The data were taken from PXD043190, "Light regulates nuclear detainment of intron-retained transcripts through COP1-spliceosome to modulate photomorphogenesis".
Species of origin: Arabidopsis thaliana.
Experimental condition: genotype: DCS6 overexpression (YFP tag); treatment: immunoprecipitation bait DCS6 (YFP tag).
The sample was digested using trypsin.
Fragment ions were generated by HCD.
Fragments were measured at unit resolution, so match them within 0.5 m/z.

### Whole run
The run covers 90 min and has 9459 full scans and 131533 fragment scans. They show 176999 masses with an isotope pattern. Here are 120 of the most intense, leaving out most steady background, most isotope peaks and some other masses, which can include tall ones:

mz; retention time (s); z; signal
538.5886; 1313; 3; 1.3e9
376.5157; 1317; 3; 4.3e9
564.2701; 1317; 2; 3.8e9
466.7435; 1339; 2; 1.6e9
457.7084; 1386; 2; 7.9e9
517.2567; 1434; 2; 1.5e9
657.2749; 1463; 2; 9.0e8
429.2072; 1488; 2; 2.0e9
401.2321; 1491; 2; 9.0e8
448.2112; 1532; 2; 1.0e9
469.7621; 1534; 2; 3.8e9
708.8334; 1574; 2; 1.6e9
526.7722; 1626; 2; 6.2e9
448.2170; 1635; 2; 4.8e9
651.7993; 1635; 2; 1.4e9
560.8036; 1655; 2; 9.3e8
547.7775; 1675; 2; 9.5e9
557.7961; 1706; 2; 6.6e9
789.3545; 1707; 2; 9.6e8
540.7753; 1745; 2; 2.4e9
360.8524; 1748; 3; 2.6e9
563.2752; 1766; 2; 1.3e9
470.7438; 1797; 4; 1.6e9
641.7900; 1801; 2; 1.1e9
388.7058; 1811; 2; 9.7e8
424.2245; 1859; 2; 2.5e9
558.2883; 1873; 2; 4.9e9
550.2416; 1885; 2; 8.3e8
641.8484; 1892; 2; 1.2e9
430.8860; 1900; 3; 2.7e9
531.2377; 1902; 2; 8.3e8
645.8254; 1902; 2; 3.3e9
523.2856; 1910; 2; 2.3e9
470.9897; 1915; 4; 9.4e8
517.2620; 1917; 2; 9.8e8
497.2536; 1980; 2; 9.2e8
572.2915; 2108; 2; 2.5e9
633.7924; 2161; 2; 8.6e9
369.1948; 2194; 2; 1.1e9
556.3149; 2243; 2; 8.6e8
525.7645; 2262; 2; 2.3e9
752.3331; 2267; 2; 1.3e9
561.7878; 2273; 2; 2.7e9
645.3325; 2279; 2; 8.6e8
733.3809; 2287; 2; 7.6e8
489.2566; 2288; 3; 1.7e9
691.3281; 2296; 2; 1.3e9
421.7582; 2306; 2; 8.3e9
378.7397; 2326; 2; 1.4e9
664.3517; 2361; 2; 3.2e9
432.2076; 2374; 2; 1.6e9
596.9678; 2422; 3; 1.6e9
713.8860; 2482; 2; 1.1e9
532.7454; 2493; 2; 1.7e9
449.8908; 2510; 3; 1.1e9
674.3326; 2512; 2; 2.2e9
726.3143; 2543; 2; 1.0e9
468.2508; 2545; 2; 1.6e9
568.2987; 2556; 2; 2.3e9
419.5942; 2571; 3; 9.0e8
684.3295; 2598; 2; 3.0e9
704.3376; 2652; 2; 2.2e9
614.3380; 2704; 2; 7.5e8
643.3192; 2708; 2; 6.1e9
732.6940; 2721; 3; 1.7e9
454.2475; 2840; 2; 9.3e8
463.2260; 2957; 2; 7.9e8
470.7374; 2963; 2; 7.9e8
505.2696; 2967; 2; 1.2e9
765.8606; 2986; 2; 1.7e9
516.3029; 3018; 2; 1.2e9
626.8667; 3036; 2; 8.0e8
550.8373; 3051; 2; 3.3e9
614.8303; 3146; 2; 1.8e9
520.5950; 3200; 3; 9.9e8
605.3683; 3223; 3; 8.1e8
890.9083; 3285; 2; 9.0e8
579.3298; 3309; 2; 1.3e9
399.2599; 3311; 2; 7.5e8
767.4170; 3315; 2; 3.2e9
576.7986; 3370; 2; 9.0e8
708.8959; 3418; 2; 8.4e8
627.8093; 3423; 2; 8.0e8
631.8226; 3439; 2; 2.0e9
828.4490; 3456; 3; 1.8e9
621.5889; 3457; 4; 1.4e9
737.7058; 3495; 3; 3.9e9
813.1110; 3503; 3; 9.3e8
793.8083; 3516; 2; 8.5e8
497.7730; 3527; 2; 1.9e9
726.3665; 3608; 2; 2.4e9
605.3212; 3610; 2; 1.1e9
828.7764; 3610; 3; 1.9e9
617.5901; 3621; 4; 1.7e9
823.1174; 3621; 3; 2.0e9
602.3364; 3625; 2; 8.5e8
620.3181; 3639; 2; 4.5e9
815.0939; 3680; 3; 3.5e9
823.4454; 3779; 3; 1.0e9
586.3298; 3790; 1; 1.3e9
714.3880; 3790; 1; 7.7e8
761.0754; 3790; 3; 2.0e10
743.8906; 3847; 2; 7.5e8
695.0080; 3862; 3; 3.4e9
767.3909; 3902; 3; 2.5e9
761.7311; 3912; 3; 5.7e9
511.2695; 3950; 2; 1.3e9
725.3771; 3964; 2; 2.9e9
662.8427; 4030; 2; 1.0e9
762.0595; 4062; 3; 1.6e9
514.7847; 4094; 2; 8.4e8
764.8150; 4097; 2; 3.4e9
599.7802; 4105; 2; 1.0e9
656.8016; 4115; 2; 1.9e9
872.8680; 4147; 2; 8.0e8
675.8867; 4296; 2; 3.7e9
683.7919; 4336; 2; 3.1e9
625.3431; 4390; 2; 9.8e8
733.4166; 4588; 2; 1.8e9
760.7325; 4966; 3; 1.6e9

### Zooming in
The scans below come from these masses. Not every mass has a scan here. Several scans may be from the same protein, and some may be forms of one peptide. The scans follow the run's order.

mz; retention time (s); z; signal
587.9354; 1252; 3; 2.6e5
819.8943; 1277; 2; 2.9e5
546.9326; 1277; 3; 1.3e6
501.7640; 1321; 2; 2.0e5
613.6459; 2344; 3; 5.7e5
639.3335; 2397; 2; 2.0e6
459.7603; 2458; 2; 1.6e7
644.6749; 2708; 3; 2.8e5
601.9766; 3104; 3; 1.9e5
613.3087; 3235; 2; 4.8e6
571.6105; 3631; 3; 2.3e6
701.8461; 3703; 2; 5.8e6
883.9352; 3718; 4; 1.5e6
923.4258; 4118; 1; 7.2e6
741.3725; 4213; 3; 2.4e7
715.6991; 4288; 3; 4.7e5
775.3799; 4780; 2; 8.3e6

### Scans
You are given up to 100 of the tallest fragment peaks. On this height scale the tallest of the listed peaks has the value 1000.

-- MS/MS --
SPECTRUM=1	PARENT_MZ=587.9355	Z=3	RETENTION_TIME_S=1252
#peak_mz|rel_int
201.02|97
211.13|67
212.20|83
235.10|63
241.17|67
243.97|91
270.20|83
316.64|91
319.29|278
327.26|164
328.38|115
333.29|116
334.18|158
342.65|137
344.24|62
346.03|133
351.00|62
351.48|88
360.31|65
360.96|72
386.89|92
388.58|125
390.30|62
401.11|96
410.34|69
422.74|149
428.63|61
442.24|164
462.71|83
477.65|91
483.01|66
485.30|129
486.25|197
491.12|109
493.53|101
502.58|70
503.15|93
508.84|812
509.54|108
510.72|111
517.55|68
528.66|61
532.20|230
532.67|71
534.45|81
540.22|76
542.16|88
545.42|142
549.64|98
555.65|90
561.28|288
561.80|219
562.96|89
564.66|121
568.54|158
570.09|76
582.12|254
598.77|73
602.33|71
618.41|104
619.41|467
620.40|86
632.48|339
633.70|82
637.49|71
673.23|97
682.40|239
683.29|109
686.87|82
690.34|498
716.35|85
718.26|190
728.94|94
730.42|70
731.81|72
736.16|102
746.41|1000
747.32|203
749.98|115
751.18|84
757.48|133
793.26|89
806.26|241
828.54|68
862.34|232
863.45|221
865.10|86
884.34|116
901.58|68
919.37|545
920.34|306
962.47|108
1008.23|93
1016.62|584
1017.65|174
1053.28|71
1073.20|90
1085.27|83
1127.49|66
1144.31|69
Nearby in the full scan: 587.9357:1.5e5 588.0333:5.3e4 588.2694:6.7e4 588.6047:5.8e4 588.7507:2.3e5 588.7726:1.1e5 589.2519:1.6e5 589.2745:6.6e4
Annotation:
532.20 y4
619.41 y5 +S
690.34 y6 +A
862.34 y8 +GD
919.37 y9 +G
1016.62 y10 +P
508.84 y10++
270.20 b2 +RL
485.30 b4 +TN
632.48 b5 +M[Oxidation]
746.41 b6 +N
602.33 y5-NH3
673.23 b13++ or y6-NH3
582.12 p-H2O+++
620.40 y5 isotope
747.32 b6 isotope
920.34 y9 isotope
1017.65 y10 isotope
Leading candidate: RLTNM[Oxidation]NPGGDASNQDR, probability 99%

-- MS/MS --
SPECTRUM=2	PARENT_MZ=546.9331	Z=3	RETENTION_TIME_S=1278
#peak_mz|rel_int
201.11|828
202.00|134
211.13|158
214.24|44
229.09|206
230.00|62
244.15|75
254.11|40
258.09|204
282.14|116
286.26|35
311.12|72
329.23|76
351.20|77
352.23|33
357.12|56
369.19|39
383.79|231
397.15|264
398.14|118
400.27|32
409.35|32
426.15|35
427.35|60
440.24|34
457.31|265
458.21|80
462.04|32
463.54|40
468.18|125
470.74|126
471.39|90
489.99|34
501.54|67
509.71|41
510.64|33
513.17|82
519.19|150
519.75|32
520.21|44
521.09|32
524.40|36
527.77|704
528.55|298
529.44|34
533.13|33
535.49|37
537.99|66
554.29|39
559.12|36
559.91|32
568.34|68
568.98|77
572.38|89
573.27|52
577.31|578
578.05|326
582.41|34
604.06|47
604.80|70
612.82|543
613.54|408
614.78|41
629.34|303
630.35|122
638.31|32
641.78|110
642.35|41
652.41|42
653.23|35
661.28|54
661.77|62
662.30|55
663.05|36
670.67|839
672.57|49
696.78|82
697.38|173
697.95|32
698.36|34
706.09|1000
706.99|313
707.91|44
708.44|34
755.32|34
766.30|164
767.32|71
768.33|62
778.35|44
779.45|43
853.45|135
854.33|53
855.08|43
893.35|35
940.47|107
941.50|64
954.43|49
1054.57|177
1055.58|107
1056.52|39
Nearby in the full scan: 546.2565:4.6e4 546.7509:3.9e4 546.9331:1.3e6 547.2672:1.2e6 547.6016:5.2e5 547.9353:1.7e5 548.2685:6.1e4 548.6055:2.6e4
Annotation:
244.15 y2 +PK
400.27 y3 +R
457.31 y4 +G
572.38 y5 +N[Deamidated]
629.34 y6 +G
766.30 y7 +H
383.79 y7++
853.45 y8 +S
427.35 y8++
940.47 y9 +S
470.74 y9++
1054.57 y10 +N
527.77 y10++
577.31 y11++ +V
612.82 y12++ +A
670.67 y13++ +D
706.09 y14++ +A
229.09 b2 +EV
440.24 y4-NH3
554.29 y5-H2O
211.13 b2-H2O
282.14 b3-H2O
397.15 b4-H2O
468.18 b5-H2O
201.11 a2
630.35 y6 isotope
767.32 y7 isotope
854.33 y8 isotope
941.50 y9 isotope
1055.58 y10 isotope
Leading candidate: EVADAVNSSHGN[Deamidated]GRPK, probability 98%

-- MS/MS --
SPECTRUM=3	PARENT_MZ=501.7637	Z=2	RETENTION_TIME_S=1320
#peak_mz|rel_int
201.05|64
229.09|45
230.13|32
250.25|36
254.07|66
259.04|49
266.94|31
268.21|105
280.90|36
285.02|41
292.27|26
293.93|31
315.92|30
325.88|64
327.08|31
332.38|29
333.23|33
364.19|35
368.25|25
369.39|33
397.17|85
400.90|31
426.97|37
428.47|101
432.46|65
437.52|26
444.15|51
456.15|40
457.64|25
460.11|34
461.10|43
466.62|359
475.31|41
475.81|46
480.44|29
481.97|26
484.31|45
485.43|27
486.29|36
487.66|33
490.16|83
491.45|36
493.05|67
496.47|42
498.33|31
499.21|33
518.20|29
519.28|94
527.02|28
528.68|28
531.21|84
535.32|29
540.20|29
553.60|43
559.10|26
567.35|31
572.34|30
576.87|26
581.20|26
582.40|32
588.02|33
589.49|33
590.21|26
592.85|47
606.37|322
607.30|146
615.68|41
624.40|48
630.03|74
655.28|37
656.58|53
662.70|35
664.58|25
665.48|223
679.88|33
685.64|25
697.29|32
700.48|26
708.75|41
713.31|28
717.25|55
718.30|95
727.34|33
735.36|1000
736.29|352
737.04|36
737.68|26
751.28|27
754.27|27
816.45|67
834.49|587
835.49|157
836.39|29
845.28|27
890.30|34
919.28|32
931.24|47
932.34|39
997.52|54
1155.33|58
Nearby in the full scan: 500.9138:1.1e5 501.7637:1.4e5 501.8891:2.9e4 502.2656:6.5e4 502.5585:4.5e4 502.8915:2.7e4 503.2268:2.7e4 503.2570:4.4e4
Annotation:
519.28 y5
606.37 y6 +S
735.36 y7 +E
834.49 y8 +V
466.62 y9++ +P
268.21 b3 +APV
397.17 b4 +E
484.31 b5 +S
718.30 y7-NH3
816.45 y8-H2O
250.25 b3-H2O
607.30 y6 isotope
736.29 y7 isotope
835.49 y8 isotope
Leading candidate: APVESSGTVR, probability 99%

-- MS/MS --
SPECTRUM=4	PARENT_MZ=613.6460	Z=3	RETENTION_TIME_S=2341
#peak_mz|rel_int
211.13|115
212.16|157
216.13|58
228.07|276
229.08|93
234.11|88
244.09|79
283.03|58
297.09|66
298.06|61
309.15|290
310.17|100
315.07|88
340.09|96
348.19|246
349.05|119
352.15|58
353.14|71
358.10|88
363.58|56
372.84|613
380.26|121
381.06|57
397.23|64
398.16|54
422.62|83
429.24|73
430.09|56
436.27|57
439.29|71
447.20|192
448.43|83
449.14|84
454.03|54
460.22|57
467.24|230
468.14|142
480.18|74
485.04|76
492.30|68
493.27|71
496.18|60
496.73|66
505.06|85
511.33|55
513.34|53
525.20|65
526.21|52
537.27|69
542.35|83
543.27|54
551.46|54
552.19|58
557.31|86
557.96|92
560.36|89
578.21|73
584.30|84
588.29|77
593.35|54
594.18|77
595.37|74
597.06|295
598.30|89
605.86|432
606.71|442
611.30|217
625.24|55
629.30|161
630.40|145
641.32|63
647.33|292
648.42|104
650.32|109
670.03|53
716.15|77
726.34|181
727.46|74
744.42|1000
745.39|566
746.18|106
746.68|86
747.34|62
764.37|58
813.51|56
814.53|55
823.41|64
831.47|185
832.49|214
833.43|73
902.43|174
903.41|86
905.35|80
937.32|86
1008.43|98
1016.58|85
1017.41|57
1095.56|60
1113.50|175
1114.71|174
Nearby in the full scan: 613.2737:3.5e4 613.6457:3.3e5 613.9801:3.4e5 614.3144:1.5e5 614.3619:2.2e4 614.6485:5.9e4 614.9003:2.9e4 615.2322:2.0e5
Annotation:
234.11 y2 +SK
348.19 y3 +N
447.20 y4 +V
560.36 y5 +I
647.33 y6 +S
744.42 y7 +P
372.84 y7++
831.47 y8 +S
902.43 y9 +A
1016.58 y10 +N
1113.50 y11 +P
557.31 y11++
605.86 y12++ +P
228.07 b2 +LN
629.30 b6
726.34 b7 +P
823.41 b8 +P
937.32 b9 +N
1008.43 b10 +A
505.06 b10++
746.68 b15++
216.13 y2-H2O
429.24 y4-H2O
813.51 y8-H2O
211.13 b2-NH3
340.09 b3-NH3
525.20 b5-NH3
611.30 b6-H2O
542.35 y5-H2O or b5
597.06 b12++ or y12-H2O++
648.42 y6 isotope
745.39 y7 isotope
903.41 y9 isotope
1017.41 y10 isotope
Leading candidate: LNENASPPNASPSIVNSK, probability 99%

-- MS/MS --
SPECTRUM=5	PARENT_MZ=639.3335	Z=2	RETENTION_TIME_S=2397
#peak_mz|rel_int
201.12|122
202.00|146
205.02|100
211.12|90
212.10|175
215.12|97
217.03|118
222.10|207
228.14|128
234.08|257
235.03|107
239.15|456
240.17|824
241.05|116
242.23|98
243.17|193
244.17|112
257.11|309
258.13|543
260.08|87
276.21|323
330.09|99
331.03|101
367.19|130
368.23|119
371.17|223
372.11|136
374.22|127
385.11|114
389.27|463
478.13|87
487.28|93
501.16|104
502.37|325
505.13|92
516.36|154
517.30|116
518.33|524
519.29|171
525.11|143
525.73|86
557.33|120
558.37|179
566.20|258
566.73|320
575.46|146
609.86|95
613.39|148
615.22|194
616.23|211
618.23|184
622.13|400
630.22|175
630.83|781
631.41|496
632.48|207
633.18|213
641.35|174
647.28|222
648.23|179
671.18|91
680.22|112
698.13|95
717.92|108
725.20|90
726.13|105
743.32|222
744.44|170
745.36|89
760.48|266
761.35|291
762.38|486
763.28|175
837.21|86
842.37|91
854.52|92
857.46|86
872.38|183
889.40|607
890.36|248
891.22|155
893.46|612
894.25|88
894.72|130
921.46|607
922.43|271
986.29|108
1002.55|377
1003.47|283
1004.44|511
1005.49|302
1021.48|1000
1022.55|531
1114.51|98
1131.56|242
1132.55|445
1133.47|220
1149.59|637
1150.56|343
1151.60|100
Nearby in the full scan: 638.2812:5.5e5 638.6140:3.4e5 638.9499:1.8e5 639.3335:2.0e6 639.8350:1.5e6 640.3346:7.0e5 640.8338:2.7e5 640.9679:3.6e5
Annotation:
276.21 y2 +EK
389.27 y3 +L
518.33 y4 +E
631.41 y5 +I
762.38 y6 +M
893.46 y7 +M
1021.48 y8 +Q
1149.59 y9 +Q
575.46 y9++
257.11 b2 +KQ
385.11 b3 +Q
516.36 b4 +M
647.28 b5 +M
760.48 b6 +I
889.40 b7 +E
1002.55 b8 +L
1131.56 b9 +E
613.39 y5-H2O
239.15 b2-H2O
240.17 b2-NH3
367.19 b3-H2O
872.38 b7-NH3
1114.51 b9-NH3
519.29 y4 isotope
632.48 y5 isotope
763.28 y6 isotope
890.36 b7 isotope
1022.55 y8 isotope
1150.56 y9 isotope
Leading candidate: KQQMMIELEK, probability 99%

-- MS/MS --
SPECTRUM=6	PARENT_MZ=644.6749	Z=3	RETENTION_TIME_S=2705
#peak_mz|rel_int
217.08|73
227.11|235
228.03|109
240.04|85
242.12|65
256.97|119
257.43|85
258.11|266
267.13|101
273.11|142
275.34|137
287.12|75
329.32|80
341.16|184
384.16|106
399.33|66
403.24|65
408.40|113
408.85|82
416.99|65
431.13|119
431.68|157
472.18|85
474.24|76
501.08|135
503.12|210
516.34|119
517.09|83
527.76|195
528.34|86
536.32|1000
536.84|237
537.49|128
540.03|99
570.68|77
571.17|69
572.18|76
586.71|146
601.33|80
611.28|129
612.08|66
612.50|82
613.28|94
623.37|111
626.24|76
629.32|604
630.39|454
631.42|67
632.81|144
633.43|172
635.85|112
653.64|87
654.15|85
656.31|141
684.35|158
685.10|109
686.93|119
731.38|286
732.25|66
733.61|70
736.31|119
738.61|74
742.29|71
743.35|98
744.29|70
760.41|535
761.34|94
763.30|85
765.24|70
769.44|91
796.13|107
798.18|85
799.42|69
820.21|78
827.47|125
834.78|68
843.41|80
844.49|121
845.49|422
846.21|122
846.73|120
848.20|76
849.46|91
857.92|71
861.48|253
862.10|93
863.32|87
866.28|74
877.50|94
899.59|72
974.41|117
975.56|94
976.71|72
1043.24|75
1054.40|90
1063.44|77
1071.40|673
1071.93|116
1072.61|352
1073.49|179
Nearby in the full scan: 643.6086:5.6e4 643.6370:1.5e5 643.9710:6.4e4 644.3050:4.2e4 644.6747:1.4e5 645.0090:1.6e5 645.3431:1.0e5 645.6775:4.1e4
Annotation:
275.34 y2 +QK
731.38 y6
845.49 y7 +N
974.41 y8 +E
1071.40 y9 +P
536.32 y9++
796.13 y14++
516.34 b5
629.32 b6 +I
760.41 b7 +M
861.48 b8 +T
827.47 y7-H2O
611.28 b6-H2O
843.41 b8-H2O
743.35 b7-NH3 or y13-H2O++
612.08 b6-H2O isotope
732.25 y6 isotope
761.34 b7 isotope
Leading candidate: KVNSSIMTPENTELIQK, probability 99%

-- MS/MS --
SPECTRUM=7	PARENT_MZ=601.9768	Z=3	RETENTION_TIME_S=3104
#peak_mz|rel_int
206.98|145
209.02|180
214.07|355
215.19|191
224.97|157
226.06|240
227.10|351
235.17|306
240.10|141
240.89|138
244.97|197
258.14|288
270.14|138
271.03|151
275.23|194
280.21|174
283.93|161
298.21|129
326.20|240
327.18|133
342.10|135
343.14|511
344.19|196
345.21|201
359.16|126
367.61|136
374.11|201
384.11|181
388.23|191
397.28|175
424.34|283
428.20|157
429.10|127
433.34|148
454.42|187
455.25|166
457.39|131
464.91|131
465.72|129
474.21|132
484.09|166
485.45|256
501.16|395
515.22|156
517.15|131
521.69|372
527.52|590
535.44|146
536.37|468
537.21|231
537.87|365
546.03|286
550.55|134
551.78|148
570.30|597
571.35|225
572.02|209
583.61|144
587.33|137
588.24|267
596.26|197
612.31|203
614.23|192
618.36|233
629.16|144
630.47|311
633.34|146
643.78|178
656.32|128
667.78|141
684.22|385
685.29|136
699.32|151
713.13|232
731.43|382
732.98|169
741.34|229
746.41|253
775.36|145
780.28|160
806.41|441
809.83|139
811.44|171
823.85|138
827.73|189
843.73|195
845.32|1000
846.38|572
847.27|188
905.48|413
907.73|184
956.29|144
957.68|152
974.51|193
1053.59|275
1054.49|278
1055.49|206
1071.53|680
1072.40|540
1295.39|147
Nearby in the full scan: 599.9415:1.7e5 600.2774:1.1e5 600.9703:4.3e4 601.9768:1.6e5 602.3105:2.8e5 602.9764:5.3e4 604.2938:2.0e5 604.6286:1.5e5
Relative to scan 6, the neutral mass is about 128.09 Da lighter. The peaks in common include scan 6's y2, y6, y7, y8, y9 and y9++.
Annotation:
275.23 y2 +QK
630.47 y5 +ELI
731.43 y6 +T
845.32 y7 +N
974.51 y8 +E
1071.53 y9 +P
536.37 y9++
214.07 b2 +VN
258.14 y2-NH3
612.31 y5-H2O
614.23 b6-H2O
388.23 y3 or b4
501.16 y4 or b5
596.26 p-H2O+++
846.38 y7 isotope
1072.40 y9 isotope
Leading candidate: VNSSIMTPENTELIQK, probability 99%

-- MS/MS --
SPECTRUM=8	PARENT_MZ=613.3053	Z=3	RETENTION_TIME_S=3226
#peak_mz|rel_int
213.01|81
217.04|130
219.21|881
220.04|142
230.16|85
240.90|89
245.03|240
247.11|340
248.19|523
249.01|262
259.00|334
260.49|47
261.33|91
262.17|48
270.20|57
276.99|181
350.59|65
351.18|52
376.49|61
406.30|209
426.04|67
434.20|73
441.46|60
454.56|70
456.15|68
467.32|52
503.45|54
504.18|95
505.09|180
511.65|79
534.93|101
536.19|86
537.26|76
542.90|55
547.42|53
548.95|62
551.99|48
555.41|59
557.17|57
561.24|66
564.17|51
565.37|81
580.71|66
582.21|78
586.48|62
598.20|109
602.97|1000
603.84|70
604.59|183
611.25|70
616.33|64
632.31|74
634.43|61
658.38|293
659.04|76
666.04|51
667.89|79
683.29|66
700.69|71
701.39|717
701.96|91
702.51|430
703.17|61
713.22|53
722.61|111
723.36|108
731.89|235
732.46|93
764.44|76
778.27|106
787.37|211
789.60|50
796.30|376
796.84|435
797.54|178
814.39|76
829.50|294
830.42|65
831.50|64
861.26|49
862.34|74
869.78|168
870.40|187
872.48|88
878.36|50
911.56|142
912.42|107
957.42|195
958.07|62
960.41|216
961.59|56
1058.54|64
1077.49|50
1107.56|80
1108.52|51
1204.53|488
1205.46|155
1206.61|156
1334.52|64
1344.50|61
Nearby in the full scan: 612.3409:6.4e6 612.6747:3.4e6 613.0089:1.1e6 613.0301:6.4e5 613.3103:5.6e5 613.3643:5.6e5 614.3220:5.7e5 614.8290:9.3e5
Annotation:
248.19 y2 +TK
434.20 y4 +AD
547.42 y5 +L
701.39 y7 +PG
829.50 y8 +K
960.41 y9 +M
1107.56 y10 +F
1204.53 y11 +P
602.97 y11++
731.89 y13++ +EE
796.84 y14++ +E
870.40 y15++ +F
247.11 b2 +VF
634.43 b5 +EEE
878.36 b7 +PF
230.16 y2-H2O
406.30 y8-H2O++
658.38 y12-H2O++
616.33 b5-H2O
219.21 a2
505.09 b4 or b8++
830.42 y8 isotope
961.59 y9 isotope
1108.52 y10 isotope
1205.46 y11 isotope
Leading candidate: VFEEEPFMKPGLADTK, probability 99%

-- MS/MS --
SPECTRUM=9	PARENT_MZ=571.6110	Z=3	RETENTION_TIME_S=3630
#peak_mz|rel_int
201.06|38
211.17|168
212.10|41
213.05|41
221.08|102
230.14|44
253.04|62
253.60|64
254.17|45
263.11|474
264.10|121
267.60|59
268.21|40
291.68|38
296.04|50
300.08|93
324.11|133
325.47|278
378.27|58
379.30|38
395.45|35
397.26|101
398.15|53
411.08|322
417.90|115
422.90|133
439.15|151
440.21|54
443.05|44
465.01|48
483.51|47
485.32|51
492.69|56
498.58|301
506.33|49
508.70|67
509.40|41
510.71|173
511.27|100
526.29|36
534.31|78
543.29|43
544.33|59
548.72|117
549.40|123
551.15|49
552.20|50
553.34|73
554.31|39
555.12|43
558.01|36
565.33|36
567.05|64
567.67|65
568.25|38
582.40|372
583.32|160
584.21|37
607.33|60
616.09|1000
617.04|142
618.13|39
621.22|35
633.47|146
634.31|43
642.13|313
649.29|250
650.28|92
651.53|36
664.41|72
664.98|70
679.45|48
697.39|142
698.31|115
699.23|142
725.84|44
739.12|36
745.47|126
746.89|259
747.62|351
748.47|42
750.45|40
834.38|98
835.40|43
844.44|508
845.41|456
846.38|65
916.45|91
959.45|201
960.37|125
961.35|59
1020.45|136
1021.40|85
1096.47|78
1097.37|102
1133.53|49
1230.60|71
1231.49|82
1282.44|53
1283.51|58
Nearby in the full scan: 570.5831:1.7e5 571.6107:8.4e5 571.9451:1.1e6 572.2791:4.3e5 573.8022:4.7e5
Annotation:
263.11 y2 +PF
633.47 y5 +RVD
844.44 y7 +PN
422.90 y7++
959.45 y8 +D
1096.47 y9 +H
548.72 y9++
1282.44 y10 +W
642.13 y10++
746.89 y12++ +PI
498.58 y12+++
221.08 b2 +GY
725.84 b12++
300.08 b3-H2O
634.31 y5 isotope
960.37 y8 isotope
Leading candidate: GYPIWHDPNRVDPF, probability 99%

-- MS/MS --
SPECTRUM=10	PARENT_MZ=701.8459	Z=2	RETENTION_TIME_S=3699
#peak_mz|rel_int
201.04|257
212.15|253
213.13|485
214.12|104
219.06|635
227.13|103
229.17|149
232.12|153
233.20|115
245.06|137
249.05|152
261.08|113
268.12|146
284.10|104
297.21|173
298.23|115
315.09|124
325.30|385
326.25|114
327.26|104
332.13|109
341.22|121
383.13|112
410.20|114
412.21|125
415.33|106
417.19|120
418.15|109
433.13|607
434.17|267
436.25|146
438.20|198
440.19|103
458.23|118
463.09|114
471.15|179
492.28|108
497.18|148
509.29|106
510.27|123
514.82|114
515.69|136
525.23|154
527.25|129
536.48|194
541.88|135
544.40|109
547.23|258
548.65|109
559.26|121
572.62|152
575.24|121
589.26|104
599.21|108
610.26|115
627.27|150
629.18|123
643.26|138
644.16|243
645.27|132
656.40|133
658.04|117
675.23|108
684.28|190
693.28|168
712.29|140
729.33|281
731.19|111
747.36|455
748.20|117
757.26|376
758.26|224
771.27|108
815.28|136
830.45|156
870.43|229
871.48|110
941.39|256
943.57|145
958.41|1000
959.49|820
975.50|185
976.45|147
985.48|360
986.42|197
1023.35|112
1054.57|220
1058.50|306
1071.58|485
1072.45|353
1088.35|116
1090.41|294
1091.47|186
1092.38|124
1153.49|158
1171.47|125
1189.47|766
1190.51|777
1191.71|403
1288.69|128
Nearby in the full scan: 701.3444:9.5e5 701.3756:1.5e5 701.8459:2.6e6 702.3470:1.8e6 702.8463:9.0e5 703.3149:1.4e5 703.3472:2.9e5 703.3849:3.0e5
Annotation:
219.06 y2 +AE
332.13 y3 +L
559.26 y5 +NI
656.40 y6 +P
771.27 y7 +D
315.09 b3 +ISN
412.21 b4 +P
575.24 b5 +Y
747.36 b7 +GD
958.41 b9 +PN
1071.58 b10 +I
297.21 b3-H2O
729.33 b7-H2O
941.39 b9-NH3
547.23 a5
201.04 b2 or y2-H2O
748.20 b7 isotope
1072.45 b10 isotope
Leading candidate: ISNPYGDPNILAE, probability 99%

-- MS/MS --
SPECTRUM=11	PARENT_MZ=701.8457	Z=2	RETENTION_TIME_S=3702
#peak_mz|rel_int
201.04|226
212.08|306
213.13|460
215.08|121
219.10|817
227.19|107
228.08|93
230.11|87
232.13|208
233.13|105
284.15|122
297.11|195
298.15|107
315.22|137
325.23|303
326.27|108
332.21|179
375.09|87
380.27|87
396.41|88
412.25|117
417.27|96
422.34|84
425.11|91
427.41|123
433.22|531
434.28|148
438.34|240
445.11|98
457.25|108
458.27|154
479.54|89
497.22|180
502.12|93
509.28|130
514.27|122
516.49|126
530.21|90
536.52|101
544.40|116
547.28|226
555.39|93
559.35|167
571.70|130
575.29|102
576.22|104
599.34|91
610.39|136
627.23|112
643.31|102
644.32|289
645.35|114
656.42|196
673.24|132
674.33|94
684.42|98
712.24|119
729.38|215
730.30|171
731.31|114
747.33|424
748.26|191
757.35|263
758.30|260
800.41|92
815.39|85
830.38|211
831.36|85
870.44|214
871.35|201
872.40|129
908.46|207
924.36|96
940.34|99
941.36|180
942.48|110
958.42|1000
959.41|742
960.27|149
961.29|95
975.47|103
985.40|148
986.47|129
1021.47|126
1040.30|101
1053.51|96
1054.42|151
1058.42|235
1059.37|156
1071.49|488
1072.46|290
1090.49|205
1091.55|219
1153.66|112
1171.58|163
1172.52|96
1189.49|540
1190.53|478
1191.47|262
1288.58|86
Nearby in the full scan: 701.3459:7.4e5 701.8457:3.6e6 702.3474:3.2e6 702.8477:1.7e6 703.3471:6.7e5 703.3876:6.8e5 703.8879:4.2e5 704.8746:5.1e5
Same precursor as scan 10 and at about the same time. The peaks in common include scan 10's b5, b7, b9, b10, y2, y3, y5 and y6.
Annotation:
219.10 y2 +AE
332.21 y3 +L
445.11 y4 +I
559.35 y5 +N
656.42 y6 +P
315.22 b3 +ISN
412.25 b4 +P
575.29 b5 +Y
747.33 b7 +GD
958.42 b9 +PN
1071.49 b10 +I
297.11 b3-H2O
941.36 b9-NH3
1053.51 b10-H2O
547.28 a5
201.04 b2 or y2-H2O
748.26 b7 isotope
942.48 b9-NH3 isotope
959.41 b9 isotope
1072.46 b10 isotope
Leading candidate: ISNPYGDPNILAE, probability 99%

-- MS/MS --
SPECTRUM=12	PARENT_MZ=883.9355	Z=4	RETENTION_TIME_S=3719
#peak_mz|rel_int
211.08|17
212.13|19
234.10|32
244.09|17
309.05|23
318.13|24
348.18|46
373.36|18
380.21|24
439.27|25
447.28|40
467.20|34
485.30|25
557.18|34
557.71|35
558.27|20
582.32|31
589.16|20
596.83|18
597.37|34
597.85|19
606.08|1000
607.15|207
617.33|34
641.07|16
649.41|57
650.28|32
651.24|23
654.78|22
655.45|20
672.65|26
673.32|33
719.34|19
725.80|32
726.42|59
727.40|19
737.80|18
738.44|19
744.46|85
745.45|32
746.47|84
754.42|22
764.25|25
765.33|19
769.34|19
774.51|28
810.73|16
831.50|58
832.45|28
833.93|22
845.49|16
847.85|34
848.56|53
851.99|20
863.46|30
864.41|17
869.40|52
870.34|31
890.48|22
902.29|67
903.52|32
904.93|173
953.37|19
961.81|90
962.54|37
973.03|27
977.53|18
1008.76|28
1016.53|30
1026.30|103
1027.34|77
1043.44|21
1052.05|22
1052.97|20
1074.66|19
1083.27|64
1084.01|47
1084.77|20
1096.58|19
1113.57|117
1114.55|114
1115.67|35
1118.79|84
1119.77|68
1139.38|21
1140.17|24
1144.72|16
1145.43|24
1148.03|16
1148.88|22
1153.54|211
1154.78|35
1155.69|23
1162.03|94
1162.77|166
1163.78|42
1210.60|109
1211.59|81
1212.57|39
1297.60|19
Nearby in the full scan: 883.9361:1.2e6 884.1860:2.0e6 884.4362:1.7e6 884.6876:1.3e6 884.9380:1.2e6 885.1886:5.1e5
Compared with scan 4, this peptide measures about 1693.80 Da heavier. Shared peaks include scan 4's y2, y3, y4, y7, y8, y10, y11 and y12++.
Annotation:
234.10 y2 +SK
348.18 y3 +N
447.28 y4 +V
744.46 y7 +PSI
831.50 y8 +S
1016.53 y10 +NA
1113.57 y11 +P
1210.60 y12 +P
606.08 y12++
863.46 y17++
318.13 b3 +GYP
617.33 b5 +IW
754.42 b6 +H
869.40 b7 +D
725.80 b12++
904.93 b15++ +PFL
961.81 b16++ +N
1026.30 b17++ +E
1118.79 b19++ +NA
1162.03 b20++ +S
745.45 y7 isotope
832.45 y8 isotope
870.34 b7 isotope
1211.59 y12 isotope
Leading candidate: GYPIWHDPNRVDPFLNENASPPNASPSIVNSK, probability 99%

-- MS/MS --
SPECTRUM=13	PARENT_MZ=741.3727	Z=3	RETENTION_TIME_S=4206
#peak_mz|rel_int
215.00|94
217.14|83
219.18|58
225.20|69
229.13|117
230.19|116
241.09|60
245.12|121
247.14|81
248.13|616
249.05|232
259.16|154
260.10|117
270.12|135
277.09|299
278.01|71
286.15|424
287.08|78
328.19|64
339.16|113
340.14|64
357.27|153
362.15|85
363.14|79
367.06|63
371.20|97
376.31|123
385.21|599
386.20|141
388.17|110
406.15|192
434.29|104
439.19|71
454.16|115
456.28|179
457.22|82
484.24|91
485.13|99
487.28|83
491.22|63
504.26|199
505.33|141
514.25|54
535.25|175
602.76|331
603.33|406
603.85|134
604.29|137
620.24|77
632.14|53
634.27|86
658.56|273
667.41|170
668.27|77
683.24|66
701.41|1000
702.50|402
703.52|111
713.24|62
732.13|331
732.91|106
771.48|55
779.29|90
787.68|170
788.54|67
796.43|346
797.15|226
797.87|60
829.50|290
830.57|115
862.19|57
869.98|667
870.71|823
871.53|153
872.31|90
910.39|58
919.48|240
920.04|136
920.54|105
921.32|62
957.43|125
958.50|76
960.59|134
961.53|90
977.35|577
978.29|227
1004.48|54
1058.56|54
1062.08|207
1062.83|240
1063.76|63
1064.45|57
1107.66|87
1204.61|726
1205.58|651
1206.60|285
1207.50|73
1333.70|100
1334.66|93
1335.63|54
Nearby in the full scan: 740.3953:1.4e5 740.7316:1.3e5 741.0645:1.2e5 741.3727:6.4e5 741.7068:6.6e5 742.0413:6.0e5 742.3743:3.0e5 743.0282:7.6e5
Compared with scan 8, the neutral mass is about 384.20 Da heavier. Shared peaks include scan 8's y8, y9, y10, y11, y11++, y13++, y14++ and y15++.
Annotation:
248.13 y2 +TK
434.29 y4 +AD
604.29 y6 +GL
701.41 y7 +P
829.50 y8 +K
960.59 y9 +M
1107.66 y10 +F
1204.61 y11 +P
602.76 y11++
1333.70 y12 +E
667.41 y12++
732.13 y13++ +E
796.43 y14++ +E
869.98 y15++ +F
919.48 y16++ +V
977.35 y17++ +D
1062.08 y19++ +GL
270.12 b3 +VGL
385.21 b4 +D
484.24 b5 +V
456.28 a5
386.20 b4 isotope
702.50 y7 isotope
830.57 y8 isotope
961.53 y9 isotope
1205.58 y11 isotope
1334.66 y12 isotope
Leading candidate: VGLDVFEEEPFMKPGLADTK, probability 99%

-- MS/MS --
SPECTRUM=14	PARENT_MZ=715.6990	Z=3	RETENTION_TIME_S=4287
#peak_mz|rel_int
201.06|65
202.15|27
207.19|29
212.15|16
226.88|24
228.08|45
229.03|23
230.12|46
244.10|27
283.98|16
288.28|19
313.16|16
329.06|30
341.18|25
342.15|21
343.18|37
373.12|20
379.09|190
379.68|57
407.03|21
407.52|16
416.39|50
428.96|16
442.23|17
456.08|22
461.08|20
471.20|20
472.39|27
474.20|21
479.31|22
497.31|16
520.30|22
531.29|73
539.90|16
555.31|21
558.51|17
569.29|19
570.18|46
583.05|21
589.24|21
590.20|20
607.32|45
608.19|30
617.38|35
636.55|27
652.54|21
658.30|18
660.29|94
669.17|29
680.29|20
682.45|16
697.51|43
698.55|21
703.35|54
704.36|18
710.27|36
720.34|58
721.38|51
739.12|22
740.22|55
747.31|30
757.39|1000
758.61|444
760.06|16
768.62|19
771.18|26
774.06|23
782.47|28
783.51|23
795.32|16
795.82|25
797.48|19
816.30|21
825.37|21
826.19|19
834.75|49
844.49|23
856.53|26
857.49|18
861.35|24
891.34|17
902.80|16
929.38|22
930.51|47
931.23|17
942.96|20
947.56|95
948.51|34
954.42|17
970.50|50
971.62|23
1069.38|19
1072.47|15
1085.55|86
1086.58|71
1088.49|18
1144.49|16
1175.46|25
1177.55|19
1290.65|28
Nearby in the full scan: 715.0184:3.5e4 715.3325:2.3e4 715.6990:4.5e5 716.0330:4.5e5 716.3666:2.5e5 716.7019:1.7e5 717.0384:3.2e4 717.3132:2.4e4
Annotation:
416.39 y3 +QLR
531.29 y4 +D
660.29 y5 +E
757.39 y6 +P
379.09 y6++
970.50 y8 +NV
1085.55 y9 +D
201.06 b2 +SL
479.31 b4 +YD
607.32 b5 +Q
720.34 b6 +I
947.56 b8 +NL
589.24 b5-H2O
703.35 b6-NH3
930.51 b8-NH3
704.36 b6-NH3 isotope
948.51 b8 isotope
971.62 y8 isotope
1086.58 y9 isotope
Leading candidate: SLYDQINLIDNVPEDQLR, probability 99%

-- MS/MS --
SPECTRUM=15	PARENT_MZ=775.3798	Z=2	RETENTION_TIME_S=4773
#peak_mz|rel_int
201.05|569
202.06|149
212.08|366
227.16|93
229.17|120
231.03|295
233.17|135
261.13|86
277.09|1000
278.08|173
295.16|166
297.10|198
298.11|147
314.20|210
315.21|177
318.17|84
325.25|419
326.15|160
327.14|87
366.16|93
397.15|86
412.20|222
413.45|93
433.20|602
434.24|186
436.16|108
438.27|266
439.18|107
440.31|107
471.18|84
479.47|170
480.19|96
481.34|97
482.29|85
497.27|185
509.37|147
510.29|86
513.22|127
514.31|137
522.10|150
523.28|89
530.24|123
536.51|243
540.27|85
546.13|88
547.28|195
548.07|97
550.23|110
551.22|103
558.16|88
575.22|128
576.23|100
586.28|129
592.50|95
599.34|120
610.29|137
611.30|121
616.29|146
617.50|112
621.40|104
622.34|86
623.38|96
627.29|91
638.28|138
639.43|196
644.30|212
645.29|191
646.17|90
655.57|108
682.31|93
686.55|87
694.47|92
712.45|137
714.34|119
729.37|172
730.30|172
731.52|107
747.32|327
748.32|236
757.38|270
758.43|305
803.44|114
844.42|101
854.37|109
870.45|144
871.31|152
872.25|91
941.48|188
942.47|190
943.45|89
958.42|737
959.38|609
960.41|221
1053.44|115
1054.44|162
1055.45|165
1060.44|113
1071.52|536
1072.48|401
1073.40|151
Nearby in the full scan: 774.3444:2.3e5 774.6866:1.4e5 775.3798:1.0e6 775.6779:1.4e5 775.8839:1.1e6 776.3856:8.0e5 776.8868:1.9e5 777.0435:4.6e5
Relative to scan 10, this peptide measures about 147.07 Da heavier. Shared peaks include scan 10's b4, b5, b7, b9 and b10. Shifted by that mass: that scan's y2 to 366.16 (y3 here), y6 to 803.44 (y7 here).
Annotation:
295.16 y2 +EF
366.16 y3 +A
803.44 y7
201.05 b2 +IS
412.20 b4 +NP
575.22 b5 +Y
747.32 b7 +GD
844.42 b8 +P
958.42 b9 +N
1071.52 b10 +I
277.09 y2-H2O
297.10 b3-H2O
558.16 b5-NH3
730.30 b7-NH3
1054.44 b10-NH3
547.28 a5
1072.48 b10 isotope
Leading candidate: ISNPYGDPNILAEF, probability 99%

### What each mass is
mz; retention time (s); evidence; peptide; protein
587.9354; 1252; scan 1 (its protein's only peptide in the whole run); RLTNM[Oxidation]NPGGDASNQDR; Transmembrane protein (Q8GW90) (rests on one peptide)
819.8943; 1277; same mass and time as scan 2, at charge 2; EVADAVNSSHGN[Deamidated]GRPK; ENAP1
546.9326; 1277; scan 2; EVADAVNSSHGN[Deamidated]GRPK; ENAP1
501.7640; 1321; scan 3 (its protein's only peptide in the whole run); APVESSGTVR; non-specific serine/threonine protein kinase (A0A7G2EMS4) (rests on one peptide)
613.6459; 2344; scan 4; LNENASPPNASPSIVNSK; HPR
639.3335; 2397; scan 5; KQQMMIELEK; ENAP1 (or a close relative)
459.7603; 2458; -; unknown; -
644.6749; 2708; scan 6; KVNSSIMTPENTELIQK; TGD2
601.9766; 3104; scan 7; VNSSIMTPENTELIQK; TGD2
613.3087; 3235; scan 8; VFEEEPFMKPGLADTK; HPR
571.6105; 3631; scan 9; GYPIWHDPNRVDPF; HPR
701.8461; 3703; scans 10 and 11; ISNPYGDPNILAE; rps3
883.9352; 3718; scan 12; GYPIWHDPNRVDPFLNENASPPNASPSIVNSK; HPR
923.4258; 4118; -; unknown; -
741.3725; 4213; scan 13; VGLDVFEEEPFMKPGLADTK; HPR
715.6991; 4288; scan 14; SLYDQINLIDNVPEDQLR; NADH dehydrogenase [ubiquinone] 1 alpha subcomplex assembly factor 3 (A0A5S9X6Y2)
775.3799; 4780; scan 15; ISNPYGDPNILAEF; rps3

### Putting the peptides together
- Scans 2 and 5: 2 peptides of Trihelix transcription factor ENAP1 (ENAP1, Q8VZI9). These scans cover residues 53-68 and 200-209 of its 249 residues. 1 of the peptides could also come from a close relative.
- Scans 4, 8, 9, 12 and 13: 5 peptides of Glycerate dehydrogenase HPR, peroxisomal (HPR, Q9C9W5). These scans cover residues 294-313 and 346-377 of its 386 residues.
- Scans 6 and 7: 2 peptides of Protein TRIGALACTOSYLDIACYLGLYCEROL 2, chloroplastic (TGD2, Q9LTR2). These scans cover residues 322-338 of its 381 residues.
- Scans 10, 11 and 15: 2 peptides of Small ribosomal subunit protein uS3c (rps3, P56798). These scans cover residues 117-130 of its 218 residues.